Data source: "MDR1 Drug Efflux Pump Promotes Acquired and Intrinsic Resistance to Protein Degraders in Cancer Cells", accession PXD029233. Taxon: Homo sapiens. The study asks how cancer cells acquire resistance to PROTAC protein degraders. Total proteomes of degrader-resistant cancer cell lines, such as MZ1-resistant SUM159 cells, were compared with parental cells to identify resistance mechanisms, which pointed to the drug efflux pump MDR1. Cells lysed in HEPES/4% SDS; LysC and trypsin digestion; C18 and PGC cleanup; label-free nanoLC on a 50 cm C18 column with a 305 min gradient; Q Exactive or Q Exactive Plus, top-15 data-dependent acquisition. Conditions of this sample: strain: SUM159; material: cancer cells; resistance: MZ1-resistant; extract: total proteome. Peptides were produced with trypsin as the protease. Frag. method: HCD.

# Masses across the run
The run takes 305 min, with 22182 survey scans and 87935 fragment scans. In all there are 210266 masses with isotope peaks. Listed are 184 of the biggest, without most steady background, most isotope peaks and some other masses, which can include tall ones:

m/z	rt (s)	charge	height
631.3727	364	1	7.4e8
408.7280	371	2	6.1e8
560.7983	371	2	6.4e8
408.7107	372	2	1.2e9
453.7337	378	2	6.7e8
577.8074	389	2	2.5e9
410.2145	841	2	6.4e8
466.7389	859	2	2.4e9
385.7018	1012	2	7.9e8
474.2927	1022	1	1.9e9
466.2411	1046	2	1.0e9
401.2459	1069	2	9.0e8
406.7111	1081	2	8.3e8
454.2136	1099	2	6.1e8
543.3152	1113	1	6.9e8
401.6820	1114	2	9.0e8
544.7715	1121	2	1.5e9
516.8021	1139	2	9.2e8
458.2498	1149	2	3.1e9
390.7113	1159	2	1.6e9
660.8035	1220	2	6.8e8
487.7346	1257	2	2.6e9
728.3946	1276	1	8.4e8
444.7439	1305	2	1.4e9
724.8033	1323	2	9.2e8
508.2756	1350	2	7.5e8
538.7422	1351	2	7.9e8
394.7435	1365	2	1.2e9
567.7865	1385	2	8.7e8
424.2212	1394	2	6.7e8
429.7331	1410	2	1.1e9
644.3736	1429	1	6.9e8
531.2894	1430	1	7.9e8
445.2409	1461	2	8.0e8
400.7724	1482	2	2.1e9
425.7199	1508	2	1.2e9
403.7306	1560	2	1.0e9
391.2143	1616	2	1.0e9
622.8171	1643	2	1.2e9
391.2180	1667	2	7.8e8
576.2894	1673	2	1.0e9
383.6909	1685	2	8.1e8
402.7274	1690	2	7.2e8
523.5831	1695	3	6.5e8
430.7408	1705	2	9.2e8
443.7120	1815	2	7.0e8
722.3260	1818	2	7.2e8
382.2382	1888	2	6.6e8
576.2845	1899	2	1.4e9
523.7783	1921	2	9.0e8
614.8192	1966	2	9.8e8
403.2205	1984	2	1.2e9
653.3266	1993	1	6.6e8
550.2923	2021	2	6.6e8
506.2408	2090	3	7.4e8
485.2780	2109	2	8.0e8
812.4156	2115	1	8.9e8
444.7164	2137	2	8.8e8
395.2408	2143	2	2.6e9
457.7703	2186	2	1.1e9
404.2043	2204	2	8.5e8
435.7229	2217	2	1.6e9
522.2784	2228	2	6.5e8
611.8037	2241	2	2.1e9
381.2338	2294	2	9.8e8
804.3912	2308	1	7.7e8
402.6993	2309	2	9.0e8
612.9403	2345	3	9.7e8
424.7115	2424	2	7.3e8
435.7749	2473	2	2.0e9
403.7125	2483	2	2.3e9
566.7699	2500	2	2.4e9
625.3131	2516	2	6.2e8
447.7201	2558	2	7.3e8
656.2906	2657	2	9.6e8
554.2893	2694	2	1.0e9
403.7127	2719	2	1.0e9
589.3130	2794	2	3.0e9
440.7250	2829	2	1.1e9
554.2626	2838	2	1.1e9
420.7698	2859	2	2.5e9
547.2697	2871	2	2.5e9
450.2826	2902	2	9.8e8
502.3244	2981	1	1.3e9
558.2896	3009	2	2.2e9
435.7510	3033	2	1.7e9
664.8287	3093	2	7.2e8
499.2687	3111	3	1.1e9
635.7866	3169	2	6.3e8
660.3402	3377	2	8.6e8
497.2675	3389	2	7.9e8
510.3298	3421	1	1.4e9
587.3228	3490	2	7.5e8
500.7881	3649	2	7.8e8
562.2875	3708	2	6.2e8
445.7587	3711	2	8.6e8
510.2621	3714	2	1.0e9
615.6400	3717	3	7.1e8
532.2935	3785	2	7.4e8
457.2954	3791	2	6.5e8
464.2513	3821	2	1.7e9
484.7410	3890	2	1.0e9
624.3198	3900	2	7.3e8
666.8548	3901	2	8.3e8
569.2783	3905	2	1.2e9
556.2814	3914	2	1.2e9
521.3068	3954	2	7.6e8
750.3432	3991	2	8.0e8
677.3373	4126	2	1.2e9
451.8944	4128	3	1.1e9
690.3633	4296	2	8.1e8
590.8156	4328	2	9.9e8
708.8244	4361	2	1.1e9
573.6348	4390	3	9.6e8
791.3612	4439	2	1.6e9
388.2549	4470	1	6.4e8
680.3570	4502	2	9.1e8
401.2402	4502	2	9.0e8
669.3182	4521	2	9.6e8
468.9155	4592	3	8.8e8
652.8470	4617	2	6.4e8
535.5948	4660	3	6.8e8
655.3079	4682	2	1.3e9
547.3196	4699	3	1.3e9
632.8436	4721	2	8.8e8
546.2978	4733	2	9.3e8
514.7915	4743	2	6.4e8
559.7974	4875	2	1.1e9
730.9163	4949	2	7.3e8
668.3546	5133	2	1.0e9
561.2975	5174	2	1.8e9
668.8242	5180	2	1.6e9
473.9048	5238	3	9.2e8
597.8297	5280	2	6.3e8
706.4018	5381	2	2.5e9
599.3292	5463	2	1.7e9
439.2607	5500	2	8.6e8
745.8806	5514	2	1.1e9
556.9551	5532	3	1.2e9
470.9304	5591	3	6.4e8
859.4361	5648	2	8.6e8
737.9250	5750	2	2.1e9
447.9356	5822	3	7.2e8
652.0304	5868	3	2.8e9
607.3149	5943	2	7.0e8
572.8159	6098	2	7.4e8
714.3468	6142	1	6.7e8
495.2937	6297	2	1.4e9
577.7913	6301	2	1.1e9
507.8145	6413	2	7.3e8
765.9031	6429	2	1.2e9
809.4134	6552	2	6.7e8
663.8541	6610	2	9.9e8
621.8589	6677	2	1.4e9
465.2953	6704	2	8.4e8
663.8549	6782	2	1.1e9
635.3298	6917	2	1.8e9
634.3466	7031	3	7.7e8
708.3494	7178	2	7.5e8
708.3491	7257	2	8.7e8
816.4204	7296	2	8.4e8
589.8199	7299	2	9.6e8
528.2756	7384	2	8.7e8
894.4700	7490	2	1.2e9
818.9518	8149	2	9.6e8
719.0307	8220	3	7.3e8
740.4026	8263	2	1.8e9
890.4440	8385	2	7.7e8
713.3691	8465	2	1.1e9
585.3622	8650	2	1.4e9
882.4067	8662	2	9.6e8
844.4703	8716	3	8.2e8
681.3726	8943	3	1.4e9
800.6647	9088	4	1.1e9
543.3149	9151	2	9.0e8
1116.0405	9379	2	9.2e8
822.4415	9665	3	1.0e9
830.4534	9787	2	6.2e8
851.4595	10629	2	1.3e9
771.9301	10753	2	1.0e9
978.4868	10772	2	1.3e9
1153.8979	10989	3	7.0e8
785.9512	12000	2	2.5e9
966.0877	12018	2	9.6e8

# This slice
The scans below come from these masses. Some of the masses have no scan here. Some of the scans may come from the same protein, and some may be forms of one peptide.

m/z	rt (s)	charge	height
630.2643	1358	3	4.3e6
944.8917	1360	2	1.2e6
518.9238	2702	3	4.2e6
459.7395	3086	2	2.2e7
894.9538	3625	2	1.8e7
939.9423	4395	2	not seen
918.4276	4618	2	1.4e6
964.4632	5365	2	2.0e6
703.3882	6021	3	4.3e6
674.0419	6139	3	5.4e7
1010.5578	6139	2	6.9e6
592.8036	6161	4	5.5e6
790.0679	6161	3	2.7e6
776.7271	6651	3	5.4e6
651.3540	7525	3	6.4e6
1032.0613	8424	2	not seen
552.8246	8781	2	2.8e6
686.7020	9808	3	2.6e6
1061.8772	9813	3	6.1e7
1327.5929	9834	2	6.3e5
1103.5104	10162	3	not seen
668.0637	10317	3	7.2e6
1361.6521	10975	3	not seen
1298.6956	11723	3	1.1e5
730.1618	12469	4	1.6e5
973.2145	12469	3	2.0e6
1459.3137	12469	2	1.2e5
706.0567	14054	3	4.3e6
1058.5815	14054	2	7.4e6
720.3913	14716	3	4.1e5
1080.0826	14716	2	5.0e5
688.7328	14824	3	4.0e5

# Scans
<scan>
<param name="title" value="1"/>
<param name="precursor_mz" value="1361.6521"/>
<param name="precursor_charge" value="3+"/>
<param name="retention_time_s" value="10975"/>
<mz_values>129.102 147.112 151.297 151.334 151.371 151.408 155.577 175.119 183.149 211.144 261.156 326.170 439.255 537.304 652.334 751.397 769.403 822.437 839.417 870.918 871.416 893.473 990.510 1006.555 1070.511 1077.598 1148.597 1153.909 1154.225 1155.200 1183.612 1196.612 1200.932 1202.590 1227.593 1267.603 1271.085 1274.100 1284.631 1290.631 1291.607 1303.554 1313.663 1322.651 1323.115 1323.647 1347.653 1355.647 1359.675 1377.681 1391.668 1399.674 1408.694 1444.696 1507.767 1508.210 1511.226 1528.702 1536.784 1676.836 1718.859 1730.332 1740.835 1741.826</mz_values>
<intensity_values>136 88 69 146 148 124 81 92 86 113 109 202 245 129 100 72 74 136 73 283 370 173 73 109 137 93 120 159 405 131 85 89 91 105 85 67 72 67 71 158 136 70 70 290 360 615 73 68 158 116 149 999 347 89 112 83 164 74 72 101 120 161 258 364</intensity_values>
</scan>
Putative IDs:
1. DVPGDRTTIDLTEDENQYSIGNLKPDTEYEVSLISR [0.60]
Explained peaks: y1 175.12 | b10 1070.51 | b11 1183.61 | y10 1196.61 | b12-NH3 1267.60 | b23++ 1274.10 | b12 1284.63 | parent-H2O+++ 1355.65 | b25-H2O++ 1377.68 | y12-NH3 1391.67 | y12 1408.69 | b14 1528.70 | y13 1536.78

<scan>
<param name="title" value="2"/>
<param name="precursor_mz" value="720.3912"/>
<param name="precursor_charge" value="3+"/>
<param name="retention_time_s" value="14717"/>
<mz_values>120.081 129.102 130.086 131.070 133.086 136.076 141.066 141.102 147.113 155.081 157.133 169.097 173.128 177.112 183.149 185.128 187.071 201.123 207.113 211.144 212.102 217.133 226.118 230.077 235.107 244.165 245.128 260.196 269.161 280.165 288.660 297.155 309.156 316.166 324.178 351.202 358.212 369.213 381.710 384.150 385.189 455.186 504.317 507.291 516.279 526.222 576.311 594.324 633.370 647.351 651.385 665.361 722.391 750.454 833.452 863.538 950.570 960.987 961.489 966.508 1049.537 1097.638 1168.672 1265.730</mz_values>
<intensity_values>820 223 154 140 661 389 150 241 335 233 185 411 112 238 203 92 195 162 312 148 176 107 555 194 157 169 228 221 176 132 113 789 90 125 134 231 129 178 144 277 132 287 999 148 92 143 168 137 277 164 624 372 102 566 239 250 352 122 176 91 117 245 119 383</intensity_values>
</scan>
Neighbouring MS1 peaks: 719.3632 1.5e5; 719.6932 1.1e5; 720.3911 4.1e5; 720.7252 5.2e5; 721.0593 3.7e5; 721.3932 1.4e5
Putative IDs:
1. [+43.0058]-GEPGAAPLSAPAFSLVFPFLK [0.85]
Explained peaks: Imm-F 120.08 | y1-H2O 129.10 | y1-NH3 130.09 | y1 147.11 | int PGA 226.12 | b2 230.08 | y2 260.20 | int PGAA 297.16 | int PAF 316.17 | int PFL 358.21 | int APLS 369.21 | b4 384.15 | b5 455.19 | y4 504.32 | int PGAAPL 507.29 | int PAFSL 516.28 | b6 526.22 | y11++ 633.37 | y5 651.39 | y6 750.45 | y7 863.54 | y8 950.57 | y9 1097.64 | y10 1168.67 | y11 1265.73

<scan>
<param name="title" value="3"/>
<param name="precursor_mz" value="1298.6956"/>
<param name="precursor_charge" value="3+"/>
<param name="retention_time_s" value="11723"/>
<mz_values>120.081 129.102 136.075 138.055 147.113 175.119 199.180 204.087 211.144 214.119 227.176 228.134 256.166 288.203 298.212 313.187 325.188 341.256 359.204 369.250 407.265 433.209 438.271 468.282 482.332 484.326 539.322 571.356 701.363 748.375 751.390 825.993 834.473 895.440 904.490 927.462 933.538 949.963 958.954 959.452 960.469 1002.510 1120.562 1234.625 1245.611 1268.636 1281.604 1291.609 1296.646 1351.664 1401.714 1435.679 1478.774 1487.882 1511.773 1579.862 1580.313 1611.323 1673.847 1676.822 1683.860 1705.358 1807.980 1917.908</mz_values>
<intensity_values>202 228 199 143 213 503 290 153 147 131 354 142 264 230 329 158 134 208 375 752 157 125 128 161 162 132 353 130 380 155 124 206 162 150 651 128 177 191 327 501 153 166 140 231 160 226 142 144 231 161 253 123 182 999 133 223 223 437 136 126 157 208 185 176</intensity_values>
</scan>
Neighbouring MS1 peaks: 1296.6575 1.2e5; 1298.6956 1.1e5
Putative IDs:
1. LIAALSTPSQQVQESVASC[+57.0215]LPPLVPAIKEDAGGM[+15.9949]IQR at M+3 [0.90]
Explained peaks: y1 175.12 | a2 199.18 | b2 227.18 | int IAA 256.17 | b3 298.21 | a4 341.26 | b4 369.25 | int PPLV 407.27 | b5 482.33 | int PAIKE 539.32 | y13++ 701.36 | y7 748.38 | y17++ 904.49 | y13 1401.71 | y30++ 1611.32 | y32++ 1705.36 | y17 1807.98

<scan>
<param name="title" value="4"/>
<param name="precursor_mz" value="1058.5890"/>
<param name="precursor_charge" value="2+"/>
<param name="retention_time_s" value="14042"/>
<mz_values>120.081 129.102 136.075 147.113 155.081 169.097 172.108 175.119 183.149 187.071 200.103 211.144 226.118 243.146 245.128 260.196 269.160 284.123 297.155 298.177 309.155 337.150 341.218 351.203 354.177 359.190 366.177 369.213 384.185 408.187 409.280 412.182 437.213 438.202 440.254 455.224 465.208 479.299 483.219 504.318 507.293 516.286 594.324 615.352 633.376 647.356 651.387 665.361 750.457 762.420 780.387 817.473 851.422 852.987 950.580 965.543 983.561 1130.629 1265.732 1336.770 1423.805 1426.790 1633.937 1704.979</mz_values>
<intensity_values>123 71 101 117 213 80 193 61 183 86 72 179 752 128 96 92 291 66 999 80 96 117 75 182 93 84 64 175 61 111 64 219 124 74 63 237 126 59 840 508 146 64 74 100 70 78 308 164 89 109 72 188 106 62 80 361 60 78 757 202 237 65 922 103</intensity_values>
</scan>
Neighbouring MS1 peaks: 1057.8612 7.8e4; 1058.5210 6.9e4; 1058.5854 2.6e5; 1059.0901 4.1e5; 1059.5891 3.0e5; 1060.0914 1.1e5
Relative to scan 2, the neutral mass is about 42.99 Da lighter. Recurring here: that scan's y1, y2, y4, y5, y6, y8, y11 and y11++.
Putative IDs:
1. GEPGAAPLSAPAFSLVFPFLK [0.90]
Explained peaks: Imm-F 120.08 | y1-H2O 129.10 | y1 147.11 | int PG 155.08 | int AP 169.10 | int PL-CO 183.15 | b2 187.07 | int GAA 200.10 | int PL 211.14 | int PGA 226.12 | int FP 245.13 | y2 260.20 | b3 284.12 | int PGAA 297.16 | int PLS 298.18 | int APLS 369.21 | a5 384.19 | b5 412.18 | a6 455.22 | b6-H2O 465.21 | b6 483.22 | y4 504.32 | int PGAAPL 507.29 | int PAFSLV 615.35 | y11++ 633.38 | y5 651.39 | y6 750.46 | b9 780.39 | y15++ 817.47 | b10 851.42 | y16++ 852.99 | y8 950.58 | y19++ 965.54 | y11 1265.73 | y12 1336.77 | y13 1423.81 | y15 1633.94 | y16 1704.98

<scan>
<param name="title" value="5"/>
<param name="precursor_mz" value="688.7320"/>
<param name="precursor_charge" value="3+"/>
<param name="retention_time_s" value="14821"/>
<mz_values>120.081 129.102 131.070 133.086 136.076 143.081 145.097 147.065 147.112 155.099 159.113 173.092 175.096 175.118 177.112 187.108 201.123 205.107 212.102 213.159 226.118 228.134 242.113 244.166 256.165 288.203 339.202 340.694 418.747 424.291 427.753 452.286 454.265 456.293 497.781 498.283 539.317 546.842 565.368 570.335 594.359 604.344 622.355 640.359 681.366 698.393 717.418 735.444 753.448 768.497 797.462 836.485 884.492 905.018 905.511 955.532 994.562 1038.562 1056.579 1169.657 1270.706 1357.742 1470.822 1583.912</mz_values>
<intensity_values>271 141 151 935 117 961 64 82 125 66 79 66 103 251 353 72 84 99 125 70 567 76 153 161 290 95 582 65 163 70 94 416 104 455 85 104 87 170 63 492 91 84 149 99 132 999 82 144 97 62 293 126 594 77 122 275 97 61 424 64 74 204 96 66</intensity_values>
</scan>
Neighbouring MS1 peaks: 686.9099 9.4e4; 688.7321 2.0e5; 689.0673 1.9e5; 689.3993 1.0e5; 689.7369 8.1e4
Putative IDs:
1. [+43.0058]-VLPQLISTITASVQNPALR [0.80]
Explained peaks: b1 143.08 | int TA-CO 145.10 | int SV-CO 159.11 | int TA 173.09 | y1 175.12 | int SV 187.11 | int IS 201.12 | int NP 212.10 | int PQ 226.12 | int VQ 228.13 | b2 256.17 | y2 288.20 | int LPQ 339.20 | int LPQL 452.29 | y4 456.29 | int PQLIS 539.32 | y5 570.34 | b5 594.36 | y6-NH3 681.37 | y6 698.39 | y7 797.46 | y8 884.49 | y17++ 905.02 | y17++ M+1 905.51 | y9 955.53 | y10-H2O 1038.56 | y10 1056.58 | y11 1169.66 | y12 1270.71 | y13 1357.74 | y14 1470.82 | y15 1583.91

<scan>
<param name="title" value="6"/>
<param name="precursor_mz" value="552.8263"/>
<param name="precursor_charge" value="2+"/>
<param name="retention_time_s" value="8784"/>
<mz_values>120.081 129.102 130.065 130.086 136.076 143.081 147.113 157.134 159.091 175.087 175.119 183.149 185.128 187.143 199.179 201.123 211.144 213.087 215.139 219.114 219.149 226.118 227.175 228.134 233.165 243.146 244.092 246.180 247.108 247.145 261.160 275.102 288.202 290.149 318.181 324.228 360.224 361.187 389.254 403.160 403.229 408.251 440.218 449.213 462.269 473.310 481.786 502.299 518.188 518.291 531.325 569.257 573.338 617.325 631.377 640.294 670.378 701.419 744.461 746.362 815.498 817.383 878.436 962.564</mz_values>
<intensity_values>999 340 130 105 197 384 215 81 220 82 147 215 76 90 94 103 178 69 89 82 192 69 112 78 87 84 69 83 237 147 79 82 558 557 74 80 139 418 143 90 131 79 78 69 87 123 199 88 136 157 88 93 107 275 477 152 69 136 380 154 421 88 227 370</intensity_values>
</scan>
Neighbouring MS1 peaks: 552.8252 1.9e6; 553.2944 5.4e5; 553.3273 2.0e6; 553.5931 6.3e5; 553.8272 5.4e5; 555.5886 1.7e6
Putative IDs:
1. [+43.0058]-VFAILENKK [0.85]
Explained peaks: Imm-F 120.08 | y1-H2O 129.10 | y1-NH3 130.09 | b1 143.08 | y1 147.11 | int AI-CO 157.13 | int AI 185.13 | int IL-CO 199.18 | int FA 219.11 | int IL 227.18 | int NK 243.15 | int EN 244.09 | b2 290.15 | b3 361.19 | y3 389.25 | y7++ 408.25 | y8++ 481.79 | y4 518.29 | y5 631.38 | y6 744.46 | y7 815.50 | y8 962.56

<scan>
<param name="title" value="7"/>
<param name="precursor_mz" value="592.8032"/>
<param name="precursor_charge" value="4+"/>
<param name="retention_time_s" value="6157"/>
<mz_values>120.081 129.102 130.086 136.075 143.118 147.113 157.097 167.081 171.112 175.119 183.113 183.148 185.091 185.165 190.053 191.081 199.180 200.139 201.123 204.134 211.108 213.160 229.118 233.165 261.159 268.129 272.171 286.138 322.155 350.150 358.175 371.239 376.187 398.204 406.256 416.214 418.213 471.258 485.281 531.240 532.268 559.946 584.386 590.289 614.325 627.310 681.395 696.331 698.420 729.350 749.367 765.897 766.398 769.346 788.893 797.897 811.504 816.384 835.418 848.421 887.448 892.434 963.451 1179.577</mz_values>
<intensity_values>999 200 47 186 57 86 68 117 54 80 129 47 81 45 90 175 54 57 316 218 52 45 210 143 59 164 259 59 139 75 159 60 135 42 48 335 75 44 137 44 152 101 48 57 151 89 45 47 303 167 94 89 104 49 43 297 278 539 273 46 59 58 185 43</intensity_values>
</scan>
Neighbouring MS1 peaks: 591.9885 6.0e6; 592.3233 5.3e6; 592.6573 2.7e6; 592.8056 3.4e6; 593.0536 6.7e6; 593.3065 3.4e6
Putative IDs:
1. EVFLPSTPGLGM[+15.9949]HVEVKDPDGK [0.99]
Explained peaks: Imm-F 120.08 | y1-H2O 129.10 | y1-NH3 130.09 | y1 147.11 | a2 201.12 | y2 204.13 | b2-H2O 211.11 | b2 229.12 | int PST-H2O 268.13 | int PST 286.14 | b3-H2O 358.18 | b3 376.19 | y4-H2O 398.20 | y4 416.21 | b4-H2O 471.26 | y5 531.24 | y15+++ 532.27 | y18+++ 627.31 | y14++ 749.37 | y15-CH4SO++ 765.90 | y15-CH4SO++ M+1 766.40 | y15-H2O++ 788.89 | y15++ 797.90 | y16++ 848.42 | y8 887.45
Probably co-isolated: KLVGSVNLFSDENVPR [z=3] - y1 175.12 | y2 272.17 | y3 371.24 | y4 485.28 | y5 614.33 | b7 698.42 | y6 729.35 | b8 811.50 | y7 816.38 | y8 963.45

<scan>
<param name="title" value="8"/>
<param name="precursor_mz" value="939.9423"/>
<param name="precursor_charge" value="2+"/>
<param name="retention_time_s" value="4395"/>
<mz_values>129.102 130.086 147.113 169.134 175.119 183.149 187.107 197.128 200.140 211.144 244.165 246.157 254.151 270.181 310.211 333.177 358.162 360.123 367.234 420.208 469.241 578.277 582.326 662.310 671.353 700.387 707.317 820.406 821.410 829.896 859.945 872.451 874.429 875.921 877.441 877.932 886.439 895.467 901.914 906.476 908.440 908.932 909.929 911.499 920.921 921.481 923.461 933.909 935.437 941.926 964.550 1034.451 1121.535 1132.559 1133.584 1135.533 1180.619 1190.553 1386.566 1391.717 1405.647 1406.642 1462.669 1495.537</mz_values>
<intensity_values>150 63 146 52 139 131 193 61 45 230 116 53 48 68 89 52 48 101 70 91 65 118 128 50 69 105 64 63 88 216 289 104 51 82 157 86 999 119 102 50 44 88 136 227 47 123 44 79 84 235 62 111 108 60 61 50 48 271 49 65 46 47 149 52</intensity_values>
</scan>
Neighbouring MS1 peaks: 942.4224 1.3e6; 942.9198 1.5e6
Putative IDs: unidentified

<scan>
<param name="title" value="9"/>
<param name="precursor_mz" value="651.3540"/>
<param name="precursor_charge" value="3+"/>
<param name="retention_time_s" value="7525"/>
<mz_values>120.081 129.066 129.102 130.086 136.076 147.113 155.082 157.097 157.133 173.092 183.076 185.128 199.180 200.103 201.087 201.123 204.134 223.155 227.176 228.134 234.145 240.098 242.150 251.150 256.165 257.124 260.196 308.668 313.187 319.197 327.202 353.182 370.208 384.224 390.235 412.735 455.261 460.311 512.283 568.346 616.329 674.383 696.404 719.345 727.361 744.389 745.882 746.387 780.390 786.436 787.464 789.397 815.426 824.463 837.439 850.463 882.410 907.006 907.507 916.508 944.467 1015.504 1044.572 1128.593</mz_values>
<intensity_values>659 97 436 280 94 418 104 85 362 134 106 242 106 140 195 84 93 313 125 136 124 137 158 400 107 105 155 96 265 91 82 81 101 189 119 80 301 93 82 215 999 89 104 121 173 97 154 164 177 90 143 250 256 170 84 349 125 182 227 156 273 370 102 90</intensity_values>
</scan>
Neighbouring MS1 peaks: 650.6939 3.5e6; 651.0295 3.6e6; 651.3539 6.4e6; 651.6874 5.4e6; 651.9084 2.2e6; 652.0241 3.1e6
Putative IDs:
1. ALQAAIQQLAEAQPEATAK [0.99]
Explained peaks: y1-H2O 129.10 | y1-NH3 130.09 | y1 147.11 | int AT-H2O 155.08 | a2 157.13 | int AT 173.09 | int AE-H2O 183.08 | b2 185.13 | int QA 200.10 | int AE 201.09 | y2-NH3 201.12 | int LQ 242.15 | int AAI 256.17 | int QQ 257.12 | y6++ 308.67 | b3 313.19 | y3 319.20 | int IQQ 370.21 | b4 384.22 | y4 390.24 | b5 455.26 | b6 568.35 | y6 616.33 | b7 696.40 | y7-NH3 727.36 | y7 744.39 | y8 815.43 | b8 824.46 | y9 944.47 | y10 1015.50 | y11 1128.59

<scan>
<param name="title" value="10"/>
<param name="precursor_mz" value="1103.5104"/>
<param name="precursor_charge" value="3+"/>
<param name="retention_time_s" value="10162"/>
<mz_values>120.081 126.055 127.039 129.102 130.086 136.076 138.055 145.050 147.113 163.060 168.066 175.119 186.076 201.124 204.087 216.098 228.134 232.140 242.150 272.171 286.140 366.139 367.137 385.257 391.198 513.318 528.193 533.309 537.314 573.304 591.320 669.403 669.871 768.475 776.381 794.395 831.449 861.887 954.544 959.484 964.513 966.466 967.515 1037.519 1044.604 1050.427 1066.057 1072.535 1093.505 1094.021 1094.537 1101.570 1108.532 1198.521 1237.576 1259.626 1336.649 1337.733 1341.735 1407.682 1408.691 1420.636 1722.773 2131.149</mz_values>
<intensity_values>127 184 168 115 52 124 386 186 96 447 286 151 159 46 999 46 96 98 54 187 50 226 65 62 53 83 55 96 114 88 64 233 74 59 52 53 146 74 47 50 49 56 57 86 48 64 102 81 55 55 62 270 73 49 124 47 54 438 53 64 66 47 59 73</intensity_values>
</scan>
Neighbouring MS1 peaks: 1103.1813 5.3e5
Putative IDs:
1. LN[+1378.4757]YSLPTGQWVGVQLPR at M+2 [0.90]
Explained peaks: Imm-Y 136.08 | ox HexNAc fragment 138.06 | ox HexNAc-2H2O 168.07 | y1 175.12 | ox HexNAc-H2O 186.08 | int SL 201.12 | ox HexNAc 204.09 | b2 228.13 | int QL 242.15 | y2 272.17 | ox HexHexNAc 366.14 | y3 385.26 | b3 391.20 | y4 513.32 | ox Hex2HexNAc 528.19 | b5-H2O 573.30 | b5 591.32 | y6 669.40 | y7 768.48 | y8 954.54 | Y0++ 964.51 | Y1++ 1066.06 | b11 1259.63 | y12 1337.73

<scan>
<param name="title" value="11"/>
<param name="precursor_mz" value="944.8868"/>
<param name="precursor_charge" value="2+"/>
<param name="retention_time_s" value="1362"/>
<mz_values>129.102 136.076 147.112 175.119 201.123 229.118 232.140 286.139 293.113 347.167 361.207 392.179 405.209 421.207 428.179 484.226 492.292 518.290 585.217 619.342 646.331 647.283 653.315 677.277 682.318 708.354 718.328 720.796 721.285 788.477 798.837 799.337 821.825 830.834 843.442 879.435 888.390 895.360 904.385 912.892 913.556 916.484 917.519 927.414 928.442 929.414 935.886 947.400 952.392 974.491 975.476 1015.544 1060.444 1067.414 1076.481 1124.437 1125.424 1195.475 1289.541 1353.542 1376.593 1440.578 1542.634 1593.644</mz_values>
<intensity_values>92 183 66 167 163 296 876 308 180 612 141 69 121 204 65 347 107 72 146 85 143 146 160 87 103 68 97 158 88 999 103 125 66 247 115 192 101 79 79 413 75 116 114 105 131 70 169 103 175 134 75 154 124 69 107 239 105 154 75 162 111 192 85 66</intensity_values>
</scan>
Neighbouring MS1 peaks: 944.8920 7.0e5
Putative IDs:
1. VEGYSGTAGDSM[+15.9949]AYHN[+0.9840]GR [0.99]
Explained peaks: Imm-Y 136.08 | y1 175.12 | a2 201.12 | b2 229.12 | y2 232.14 | b3 286.14 | y3 347.17 | y4 484.23 | y5 647.28 | y13++ 677.28 | y6 718.33 | y14++ 720.80 | y16-CH4SO++ 798.84 | y16-CH4SO++ M+1 799.34 | y16-H2O++ 821.83 | y16++ 830.83 | y8-CH4SO 888.39 | y17++ 895.36 | parent-CH4SO++ 912.89 | parent-H2O++ 935.89 | y8 952.39 | y10-CH4SO 1060.44 | y9 1067.41 | y10 1124.44 | y11 1195.48 | y13-CH4SO 1289.54 | y13 1353.54 | y14 1440.58 | b16-CH4SO 1593.64

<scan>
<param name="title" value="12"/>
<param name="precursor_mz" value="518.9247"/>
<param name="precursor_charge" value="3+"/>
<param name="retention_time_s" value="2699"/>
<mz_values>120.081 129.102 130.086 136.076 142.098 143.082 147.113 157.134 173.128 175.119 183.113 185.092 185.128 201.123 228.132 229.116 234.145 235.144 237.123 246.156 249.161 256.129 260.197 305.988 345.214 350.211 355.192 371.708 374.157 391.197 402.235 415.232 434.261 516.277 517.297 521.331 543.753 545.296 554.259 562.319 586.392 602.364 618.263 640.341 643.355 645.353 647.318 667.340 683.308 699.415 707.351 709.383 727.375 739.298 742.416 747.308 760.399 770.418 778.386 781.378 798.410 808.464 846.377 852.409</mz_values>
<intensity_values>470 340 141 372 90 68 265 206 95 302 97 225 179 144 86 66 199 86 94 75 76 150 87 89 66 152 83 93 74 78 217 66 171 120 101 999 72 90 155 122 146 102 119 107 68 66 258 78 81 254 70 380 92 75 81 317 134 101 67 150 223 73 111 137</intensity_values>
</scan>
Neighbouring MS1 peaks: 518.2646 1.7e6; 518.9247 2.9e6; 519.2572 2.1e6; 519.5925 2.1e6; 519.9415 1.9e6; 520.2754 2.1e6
Putative IDs:
1. M[+15.9949]RQGEEVFQSLSK [0.99]
Explained peaks: Imm-F 120.08 | y1-H2O 129.10 | y1-NH3 130.09 | y1 147.11 | y2 234.15 | b6++ 374.16 | y4 434.26 | y5-NH3 545.30 | y5 562.32 | b5 618.26 | b6-CH4SO 683.31 | y6 709.38 | b6 747.31 | b7 846.38

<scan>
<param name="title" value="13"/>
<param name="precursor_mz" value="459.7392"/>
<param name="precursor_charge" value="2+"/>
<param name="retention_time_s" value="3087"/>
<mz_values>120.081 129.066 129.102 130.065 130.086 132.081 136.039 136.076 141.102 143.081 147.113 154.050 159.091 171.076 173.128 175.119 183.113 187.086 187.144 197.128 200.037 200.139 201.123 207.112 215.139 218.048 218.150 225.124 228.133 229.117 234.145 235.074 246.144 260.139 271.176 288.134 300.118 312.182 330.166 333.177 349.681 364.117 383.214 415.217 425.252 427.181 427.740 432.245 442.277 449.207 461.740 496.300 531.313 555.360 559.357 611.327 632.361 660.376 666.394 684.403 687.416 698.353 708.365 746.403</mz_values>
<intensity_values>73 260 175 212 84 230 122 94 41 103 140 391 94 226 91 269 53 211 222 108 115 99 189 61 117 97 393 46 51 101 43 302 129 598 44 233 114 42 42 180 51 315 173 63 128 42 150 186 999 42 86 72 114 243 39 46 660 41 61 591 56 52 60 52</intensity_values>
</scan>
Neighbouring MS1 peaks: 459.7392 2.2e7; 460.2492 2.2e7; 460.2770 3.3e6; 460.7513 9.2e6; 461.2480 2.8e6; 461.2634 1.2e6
Putative IDs:
1. SM[+15.9949]EIPGLR [0.99]
Explained peaks: b2-CH4SO 171.08 | y1 175.12 | b2 235.07 | y2-NH3 271.18 | b3-CH4SO 300.12 | b3 364.12 | y4-NH3 425.25 | parent-CH4SO++ 427.74 | y4 442.28 | y5 555.36 | y6-H2O 666.39 | y6 684.40

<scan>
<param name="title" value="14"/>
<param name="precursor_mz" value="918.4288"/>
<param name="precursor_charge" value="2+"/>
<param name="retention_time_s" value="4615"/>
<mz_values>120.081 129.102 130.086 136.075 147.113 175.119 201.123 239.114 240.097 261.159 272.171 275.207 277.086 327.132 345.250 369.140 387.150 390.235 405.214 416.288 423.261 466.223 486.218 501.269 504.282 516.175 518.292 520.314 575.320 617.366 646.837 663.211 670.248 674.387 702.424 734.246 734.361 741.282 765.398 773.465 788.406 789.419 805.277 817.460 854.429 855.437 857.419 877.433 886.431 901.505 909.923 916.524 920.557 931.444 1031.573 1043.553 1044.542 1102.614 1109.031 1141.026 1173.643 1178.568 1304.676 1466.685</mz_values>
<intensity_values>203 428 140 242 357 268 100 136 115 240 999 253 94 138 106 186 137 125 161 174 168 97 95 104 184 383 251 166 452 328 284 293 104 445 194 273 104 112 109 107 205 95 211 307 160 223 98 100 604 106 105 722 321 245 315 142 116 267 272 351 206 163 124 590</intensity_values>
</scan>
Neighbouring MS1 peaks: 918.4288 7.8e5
Putative IDs:
1. [-17.0265]-QQEM[+15.9949]M[+15.9949]AALTDAIQDKK [0.99]
Explained peaks: y1-H2O 129.10 | y1-NH3 130.09 | y1 147.11 | b2 240.10 | y2 275.21 | b3 369.14 | y3 390.24 | y4-NH3 501.27 | b4 516.18 | y4 518.29 | b5 663.21 | b6-CH4SO 670.25 | b6 734.25 | y13++ 734.36 | b7-CH4SO 741.28 | b7 805.28 | parent-CH4SO++ 886.43 | parent-NH3++ 909.92 | y9 1031.57 | y10 1102.61 | y11 1173.64

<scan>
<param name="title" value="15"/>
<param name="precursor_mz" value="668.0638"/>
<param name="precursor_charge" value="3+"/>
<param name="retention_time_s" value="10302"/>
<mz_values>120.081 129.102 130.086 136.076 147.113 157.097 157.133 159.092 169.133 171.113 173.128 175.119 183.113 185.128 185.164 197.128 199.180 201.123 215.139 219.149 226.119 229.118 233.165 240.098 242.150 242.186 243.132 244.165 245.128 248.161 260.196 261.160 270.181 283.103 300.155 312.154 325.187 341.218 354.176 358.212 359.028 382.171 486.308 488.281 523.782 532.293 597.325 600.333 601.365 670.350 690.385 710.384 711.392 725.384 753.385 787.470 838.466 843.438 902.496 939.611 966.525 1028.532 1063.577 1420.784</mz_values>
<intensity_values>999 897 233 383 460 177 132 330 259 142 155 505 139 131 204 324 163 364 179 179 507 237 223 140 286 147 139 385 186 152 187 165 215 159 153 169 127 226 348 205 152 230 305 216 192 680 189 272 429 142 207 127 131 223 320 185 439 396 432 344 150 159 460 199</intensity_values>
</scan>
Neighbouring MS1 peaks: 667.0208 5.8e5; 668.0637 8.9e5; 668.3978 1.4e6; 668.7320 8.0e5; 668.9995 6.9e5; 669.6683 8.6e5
Putative IDs:
1. VGIALKPFLPQLQTTFTK [0.99]
Explained peaks: Imm-F 120.08 | a2 129.10 | y1-NH3 130.09 | y1 147.11 | b2 157.10 | int GIA 242.15 | a3 242.19 | y2 248.16 | b3 270.18 | b4 341.22 | int PFL 358.21 | int LKPF 486.31 | y9-NH3++ 523.78 | y9++ 532.29 | y5 597.33 | y6 725.38 | y7 838.47 | b9 939.61 | y8 966.53 | y9 1063.58 | y12 1420.78

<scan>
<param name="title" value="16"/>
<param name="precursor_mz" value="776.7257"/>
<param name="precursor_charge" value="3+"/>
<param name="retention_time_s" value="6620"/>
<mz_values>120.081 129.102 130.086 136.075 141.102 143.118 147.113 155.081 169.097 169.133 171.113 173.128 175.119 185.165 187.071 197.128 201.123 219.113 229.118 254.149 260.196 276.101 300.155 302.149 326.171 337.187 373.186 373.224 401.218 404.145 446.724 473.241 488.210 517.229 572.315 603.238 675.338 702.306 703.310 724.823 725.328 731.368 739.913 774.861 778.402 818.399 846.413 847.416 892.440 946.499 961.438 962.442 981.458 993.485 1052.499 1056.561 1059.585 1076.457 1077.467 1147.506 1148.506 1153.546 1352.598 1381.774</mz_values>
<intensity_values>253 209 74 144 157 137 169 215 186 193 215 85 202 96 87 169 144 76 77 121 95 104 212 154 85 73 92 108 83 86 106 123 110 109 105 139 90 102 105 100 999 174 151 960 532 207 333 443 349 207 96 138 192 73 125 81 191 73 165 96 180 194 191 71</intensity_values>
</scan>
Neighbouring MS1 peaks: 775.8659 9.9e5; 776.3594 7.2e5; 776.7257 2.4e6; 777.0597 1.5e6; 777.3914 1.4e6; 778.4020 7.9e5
Putative IDs:
1. LVTREEFAIM[+15.9949]QTPAGELYDK at M+1 [0.85]
Explained peaks: Imm-F 120.08 | y1-H2O 129.10 | y1-NH3 130.09 | Imm-Y 136.08 | y1 147.11 | a2 185.17 | y8++ 446.72 | y8 892.44 | b8 946.50 | y9 993.49 | b9 1059.59

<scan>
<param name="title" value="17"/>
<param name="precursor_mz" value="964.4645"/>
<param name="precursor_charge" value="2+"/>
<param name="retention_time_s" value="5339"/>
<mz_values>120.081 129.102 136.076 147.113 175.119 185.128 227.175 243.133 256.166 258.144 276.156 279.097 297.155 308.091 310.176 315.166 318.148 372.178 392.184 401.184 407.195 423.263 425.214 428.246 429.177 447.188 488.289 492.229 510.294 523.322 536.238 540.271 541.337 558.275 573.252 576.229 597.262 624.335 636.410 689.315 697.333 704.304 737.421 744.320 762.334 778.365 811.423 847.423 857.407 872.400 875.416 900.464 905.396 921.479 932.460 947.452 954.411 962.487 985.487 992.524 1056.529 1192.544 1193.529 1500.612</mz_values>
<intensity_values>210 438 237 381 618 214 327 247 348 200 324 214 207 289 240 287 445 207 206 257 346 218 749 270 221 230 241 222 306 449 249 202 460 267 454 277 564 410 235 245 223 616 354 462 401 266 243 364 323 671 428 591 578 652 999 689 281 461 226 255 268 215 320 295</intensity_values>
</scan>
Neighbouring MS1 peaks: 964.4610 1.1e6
Putative IDs:
1. GLM[+15.9949]ELHM[+15.9949]VLPAPDTDEK [0.99]
Explained peaks: y1-H2O 129.10 | y1 147.11 | y2-H2O 258.14 | y2 276.16 | b3 318.15 | b4-H2O 429.18 | b4 447.19 | y4 492.23 | b6 697.33 | y6 704.30 | y8 872.40 | parent-CH4SO++ 932.46 | y9 985.49 | b9-CH4SO 992.52 | b9 1056.53

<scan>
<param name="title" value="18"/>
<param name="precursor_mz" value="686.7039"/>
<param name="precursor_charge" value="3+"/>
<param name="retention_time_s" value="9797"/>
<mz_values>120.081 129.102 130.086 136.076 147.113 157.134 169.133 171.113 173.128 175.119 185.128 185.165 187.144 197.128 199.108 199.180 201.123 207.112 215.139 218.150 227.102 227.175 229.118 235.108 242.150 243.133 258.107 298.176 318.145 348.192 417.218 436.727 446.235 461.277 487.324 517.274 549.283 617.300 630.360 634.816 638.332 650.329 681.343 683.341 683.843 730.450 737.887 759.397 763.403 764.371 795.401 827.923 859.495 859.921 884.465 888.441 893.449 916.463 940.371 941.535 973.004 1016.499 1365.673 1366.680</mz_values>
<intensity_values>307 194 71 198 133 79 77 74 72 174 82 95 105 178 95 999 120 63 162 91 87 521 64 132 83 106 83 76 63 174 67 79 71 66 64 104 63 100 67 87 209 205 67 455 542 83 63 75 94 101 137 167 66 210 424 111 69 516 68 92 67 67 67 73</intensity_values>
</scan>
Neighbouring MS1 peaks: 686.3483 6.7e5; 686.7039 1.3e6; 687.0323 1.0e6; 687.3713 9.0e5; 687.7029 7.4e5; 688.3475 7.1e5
Putative IDs:
1. IIIEDLLEATRSPEVGM[+15.9949]R [0.90]
Explained peaks: y1 175.12 | a2 199.18 | b2 227.18 | y12++ 681.34 | y13++ 737.89 | y14-CH4SO++ 763.40 | y14++ 795.40 | y15-CH4SO++ 827.92 | y15++ 859.92 | y16-CH4SO++ 884.47 | y16++ 916.46 | y17++ 973.00

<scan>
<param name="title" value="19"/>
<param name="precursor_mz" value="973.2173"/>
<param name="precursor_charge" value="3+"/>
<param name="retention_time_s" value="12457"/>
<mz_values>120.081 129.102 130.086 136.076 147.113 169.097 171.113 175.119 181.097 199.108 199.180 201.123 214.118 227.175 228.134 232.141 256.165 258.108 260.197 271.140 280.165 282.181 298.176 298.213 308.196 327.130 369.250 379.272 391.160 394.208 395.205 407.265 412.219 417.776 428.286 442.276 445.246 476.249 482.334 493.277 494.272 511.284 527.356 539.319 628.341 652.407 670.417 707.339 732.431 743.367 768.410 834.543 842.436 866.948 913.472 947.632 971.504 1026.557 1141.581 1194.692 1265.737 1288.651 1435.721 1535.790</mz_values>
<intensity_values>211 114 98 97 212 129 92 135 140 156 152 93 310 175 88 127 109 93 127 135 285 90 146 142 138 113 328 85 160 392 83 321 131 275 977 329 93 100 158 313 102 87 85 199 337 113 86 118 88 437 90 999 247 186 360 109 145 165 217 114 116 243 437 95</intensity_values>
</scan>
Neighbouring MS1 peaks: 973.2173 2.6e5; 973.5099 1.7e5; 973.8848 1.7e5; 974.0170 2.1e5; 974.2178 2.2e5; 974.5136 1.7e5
Putative IDs:
1. LIAALSTPSQQVQESVASC[+57.0215]LPPLVPAIK [0.90]
Explained peaks: y1-H2O 129.10 | y1-NH3 130.09 | y1 147.11 | a2 199.18 | b2 227.18 | int IAA 256.17 | y2 260.20 | int PAI 282.18 | b3 298.21 | int LPP 308.20 | b4 369.25 | int PPLV 407.27 | y8++ 417.78 | y4 428.29 | b5 482.33 | y5 527.36 | b7-H2O 652.41 | b7 670.42 | y8 834.54 | y9 947.63 | y11 1194.69 | y12 1265.74

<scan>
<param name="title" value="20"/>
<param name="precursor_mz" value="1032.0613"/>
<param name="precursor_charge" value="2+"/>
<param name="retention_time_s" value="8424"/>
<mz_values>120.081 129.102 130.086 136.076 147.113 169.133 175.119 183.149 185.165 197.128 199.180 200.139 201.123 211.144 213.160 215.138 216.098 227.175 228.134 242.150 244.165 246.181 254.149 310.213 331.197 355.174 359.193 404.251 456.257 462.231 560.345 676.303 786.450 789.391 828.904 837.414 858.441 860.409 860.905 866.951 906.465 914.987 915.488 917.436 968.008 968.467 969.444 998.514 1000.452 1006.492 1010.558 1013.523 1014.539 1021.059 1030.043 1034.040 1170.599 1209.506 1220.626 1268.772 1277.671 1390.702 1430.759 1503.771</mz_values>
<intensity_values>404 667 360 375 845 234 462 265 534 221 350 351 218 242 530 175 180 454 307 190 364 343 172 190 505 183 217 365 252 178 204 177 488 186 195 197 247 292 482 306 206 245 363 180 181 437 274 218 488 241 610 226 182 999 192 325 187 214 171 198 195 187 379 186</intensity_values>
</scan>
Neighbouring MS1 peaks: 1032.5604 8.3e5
Putative IDs:
1. [+43.0058]-TTLTGLRPGTEYGIGVSAVK [0.30]
Explained peaks: y1-H2O 129.10 | y1-NH3 130.09 | Imm-Y 136.08 | y1 147.11 | int GIG 228.13 | y2 246.18 | a3 331.20 | b3 359.19 | y4 404.25 | y6 560.35 | b7 786.45 | b11 1170.60 | y13 1277.67 | b13 1390.70 | b14 1503.77

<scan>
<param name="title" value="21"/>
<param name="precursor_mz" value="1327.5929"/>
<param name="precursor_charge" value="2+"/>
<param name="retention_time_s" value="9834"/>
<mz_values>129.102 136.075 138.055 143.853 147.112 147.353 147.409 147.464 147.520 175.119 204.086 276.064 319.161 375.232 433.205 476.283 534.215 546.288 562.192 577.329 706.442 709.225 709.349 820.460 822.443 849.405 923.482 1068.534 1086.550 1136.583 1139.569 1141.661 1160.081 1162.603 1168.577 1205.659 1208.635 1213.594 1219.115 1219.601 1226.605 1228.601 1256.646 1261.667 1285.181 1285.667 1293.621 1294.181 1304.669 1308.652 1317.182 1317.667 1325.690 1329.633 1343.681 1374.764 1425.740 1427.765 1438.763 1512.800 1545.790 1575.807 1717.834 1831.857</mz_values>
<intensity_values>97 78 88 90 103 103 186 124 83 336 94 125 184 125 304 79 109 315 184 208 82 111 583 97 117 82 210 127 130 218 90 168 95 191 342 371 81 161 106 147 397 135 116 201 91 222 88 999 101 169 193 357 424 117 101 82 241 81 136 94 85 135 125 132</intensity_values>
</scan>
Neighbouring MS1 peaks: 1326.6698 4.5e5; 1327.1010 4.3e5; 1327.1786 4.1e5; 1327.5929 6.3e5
Putative IDs:
1. DC[+57.0215]SQAM[+15.9949]LNGDTTSGLYTIYLNGDK at M+1 [0.90]
2. DC[+57.0215]SQAM[+15.9949]LN[+0.9840]GDTTSGLYTIYLNGDK [0.05]
Deamidation and a 13C precursor both add about 1 Da.
Explained peaks for the leading candidate: y1-H2O 129.10 | Imm-Y 136.08 | y1 147.11 | b2 276.06 | y3 319.16 | y4 433.21 | y5 546.29 | b5 562.19 | b6 709.23 | y6 709.35 | y7 822.44 | y8 923.48 | y9-H2O 1068.53 | y9 1086.55 | y11 1256.65 | y12-H2O 1325.69 | y12 1343.68 | y14 1545.79 | y16 1717.83 | y17 1831.86

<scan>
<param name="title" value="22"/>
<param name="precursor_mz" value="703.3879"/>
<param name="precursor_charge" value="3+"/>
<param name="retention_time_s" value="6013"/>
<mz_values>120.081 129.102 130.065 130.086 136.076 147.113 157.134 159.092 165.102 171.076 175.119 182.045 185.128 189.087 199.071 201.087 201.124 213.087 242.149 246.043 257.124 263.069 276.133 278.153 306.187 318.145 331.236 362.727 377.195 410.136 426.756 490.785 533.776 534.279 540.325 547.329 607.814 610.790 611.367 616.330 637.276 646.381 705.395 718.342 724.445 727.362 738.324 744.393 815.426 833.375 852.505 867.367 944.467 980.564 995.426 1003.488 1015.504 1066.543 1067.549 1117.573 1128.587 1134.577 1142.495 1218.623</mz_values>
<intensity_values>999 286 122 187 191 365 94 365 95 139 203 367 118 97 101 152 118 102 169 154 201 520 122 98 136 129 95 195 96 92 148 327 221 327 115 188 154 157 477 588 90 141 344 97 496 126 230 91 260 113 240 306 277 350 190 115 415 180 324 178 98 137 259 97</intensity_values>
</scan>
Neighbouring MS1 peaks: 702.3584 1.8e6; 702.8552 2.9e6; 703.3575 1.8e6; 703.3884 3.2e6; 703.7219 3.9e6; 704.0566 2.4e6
Against scan 9, this peptide measures about 156.10 Da heavier. Recurring here: scan 9's y1, y6, y7, y8, y9, y10 and y11. Shifted by that mass: that scan's b4 to 540.33 (b5 here), b5 to 611.37 (b6 here), b6 to 724.45 (b7 here), b7 to 852.51 (b8 here), b8 to 980.56 (b9 here).
Putative IDs:
1. RALQAAIQQLAEAQPEATAK [0.99]
Explained peaks: y1-H2O 129.10 | y1-NH3 130.09 | y1 147.11 | y2-NH3 201.12 | b6++ 306.19 | b7++ 362.73 | b8++ 426.76 | b9++ 490.79 | b5 540.33 | b10++ 547.33 | b6 611.37 | y6 616.33 | b7 724.45 | y7-NH3 727.36 | y7 744.39 | y8 815.43 | b8 852.51 | y9 944.47 | b9 980.56 | y10 1015.50 | y11 1128.59

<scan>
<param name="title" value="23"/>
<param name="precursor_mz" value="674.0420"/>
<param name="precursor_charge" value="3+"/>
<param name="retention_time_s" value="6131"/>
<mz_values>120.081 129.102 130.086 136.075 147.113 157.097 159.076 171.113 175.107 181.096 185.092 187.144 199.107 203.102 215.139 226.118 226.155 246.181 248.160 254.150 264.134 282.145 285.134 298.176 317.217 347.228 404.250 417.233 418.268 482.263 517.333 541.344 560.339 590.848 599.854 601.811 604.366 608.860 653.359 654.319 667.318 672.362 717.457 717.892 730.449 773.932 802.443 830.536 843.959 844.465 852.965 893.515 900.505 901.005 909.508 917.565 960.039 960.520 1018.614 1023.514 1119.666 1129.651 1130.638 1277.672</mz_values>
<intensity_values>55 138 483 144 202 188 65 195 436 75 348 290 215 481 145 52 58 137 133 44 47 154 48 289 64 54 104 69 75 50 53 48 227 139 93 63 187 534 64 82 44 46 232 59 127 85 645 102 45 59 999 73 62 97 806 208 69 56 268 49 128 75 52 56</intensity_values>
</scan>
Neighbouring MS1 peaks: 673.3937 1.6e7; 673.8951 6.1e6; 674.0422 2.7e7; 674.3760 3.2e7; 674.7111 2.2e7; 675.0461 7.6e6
Putative IDs:
1. TTLTGLRPGTEYGIGVSAVK [0.99]
Explained peaks: y1-H2O 129.10 | y1-NH3 130.09 | Imm-Y 136.08 | y1 147.11 | int GV 157.10 | int TG 159.08 | int GL 171.11 | a2 175.11 | b2-H2O 185.09 | int TL-CO 187.14 | b2 203.10 | int TL 215.14 | y2 246.18 | b3-H2O 298.18 | y3 317.22 | y4 404.25 | b4 417.23 | y6 560.34 | y8 730.45 | y15++ 773.93 | y16++ 802.44 | y17-H2O++ 843.96 | y17-H2O++ M+1 844.47 | y17++ 852.97 | y9 893.52 | y18-H2O++ 900.51 | y18-H2O++ M+1 901.01 | y18++ 909.51 | y19++ 960.04 | y13 1277.67
Probably co-isolated: GAPTTSLISVAVTK [z=2] - b3 226.12 | y2 248.16 | y3 347.23 | y4 418.27 | y5 517.33 | y6 604.37 | y8 830.54 | y9 917.57 | y10 1018.61 | y11 1119.67

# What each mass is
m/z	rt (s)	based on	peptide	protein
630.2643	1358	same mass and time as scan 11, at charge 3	VEGYSGTAGDSM[+15.9949]AYHN[+0.9840]GR	TNC
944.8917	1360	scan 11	VEGYSGTAGDSM[+15.9949]AYHN[+0.9840]GR	TNC
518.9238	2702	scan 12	M[+15.9949]RQGEEVFQSLSK	GCN1
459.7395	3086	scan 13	SM[+15.9949]EIPGLR	TNC
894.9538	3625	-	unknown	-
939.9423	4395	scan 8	unknown	-
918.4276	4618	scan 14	[-17.0265]-QQEM[+15.9949]M[+15.9949]AALTDAIQDKK	GCN1
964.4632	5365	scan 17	GLM[+15.9949]ELHM[+15.9949]VLPAPDTDEK	GCN1
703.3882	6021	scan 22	RALQAAIQQLAEAQPEATAK	GCN1
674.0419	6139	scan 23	TTLTGLRPGTEYGIGVSAVK	TNC
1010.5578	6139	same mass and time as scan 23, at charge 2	TTLTGLRPGTEYGIGVSAVK	TNC
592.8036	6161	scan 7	EVFLPSTPGLGM[+15.9949]HVEVKDPDGK	TMED4
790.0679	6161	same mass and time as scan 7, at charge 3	EVFLPSTPGLGM[+15.9949]HVEVKDPDGK	TMED4
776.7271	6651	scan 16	LVTREEFAIM[+15.9949]QTPAGELYDK at M+1	GCN1
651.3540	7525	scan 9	ALQAAIQQLAEAQPEATAK	GCN1
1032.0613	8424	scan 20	[+43.0058]-TTLTGLRPGTEYGIGVSAVK (only a guess)	TNC, if the peptide is right
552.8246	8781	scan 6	[+43.0058]-VFAILENKK	TNC
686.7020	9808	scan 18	IIIEDLLEATRSPEVGM[+15.9949]R	GCN1
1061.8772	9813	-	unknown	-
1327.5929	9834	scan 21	DC[+57.0215]SQAM[+15.9949]LNGDTTSGLYTIYLNGDK at M+1	TNC
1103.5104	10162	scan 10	LN[+1378.4757]YSLPTGQWVGVQLPR at M+2	TNC
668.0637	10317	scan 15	VGIALKPFLPQLQTTFTK	GCN1
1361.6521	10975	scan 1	DVPGDRTTIDLTEDENQYSIGNLKPDTEYEVSLISR (uncertain)	TNC, if the peptide is right
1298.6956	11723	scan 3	LIAALSTPSQQVQESVASC[+57.0215]LPPLVPAIKEDAGGM[+15.9949]IQR at M+3	GCN1
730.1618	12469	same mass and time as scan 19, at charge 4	LIAALSTPSQQVQESVASC[+57.0215]LPPLVPAIK	GCN1
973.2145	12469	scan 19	LIAALSTPSQQVQESVASC[+57.0215]LPPLVPAIK	GCN1
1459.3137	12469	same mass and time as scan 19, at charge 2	LIAALSTPSQQVQESVASC[+57.0215]LPPLVPAIK	GCN1
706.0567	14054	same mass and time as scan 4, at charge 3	GEPGAAPLSAPAFSLVFPFLK	GCN1
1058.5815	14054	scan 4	GEPGAAPLSAPAFSLVFPFLK	GCN1
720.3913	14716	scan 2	[+43.0058]-GEPGAAPLSAPAFSLVFPFLK	GCN1
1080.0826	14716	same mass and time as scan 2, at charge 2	[+43.0058]-GEPGAAPLSAPAFSLVFPFLK	GCN1
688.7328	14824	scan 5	[+43.0058]-VLPQLISTITASVQNPALR (uncertain)	GCN1, if the peptide is right

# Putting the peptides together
- Scans 2, 3, 4, 9, 12, 14, 15, 16, 17, 18, 19 and 22: 11 peptides of Stalled ribosome sensor GCN1 (GCN1, Q92616). These scans cover residues 68-87, 757-776, 966-986, 1105-1121, 1344-1380, 1415-1430, 2151-2168, 2337-2354 and 2622-2634 of its 2671 residues. Scan 5 may belong here too.
- Scans 6, 10, 11, 13, 21 and 23: 6 peptides of Tenascin (TNC, P24821). These scans cover residues 692-700, 950-969, 1017-1033, 1310-1317, 1983-2006 and 2103-2120 of its 2201 residues. Scans 1 and 20 may belong here too.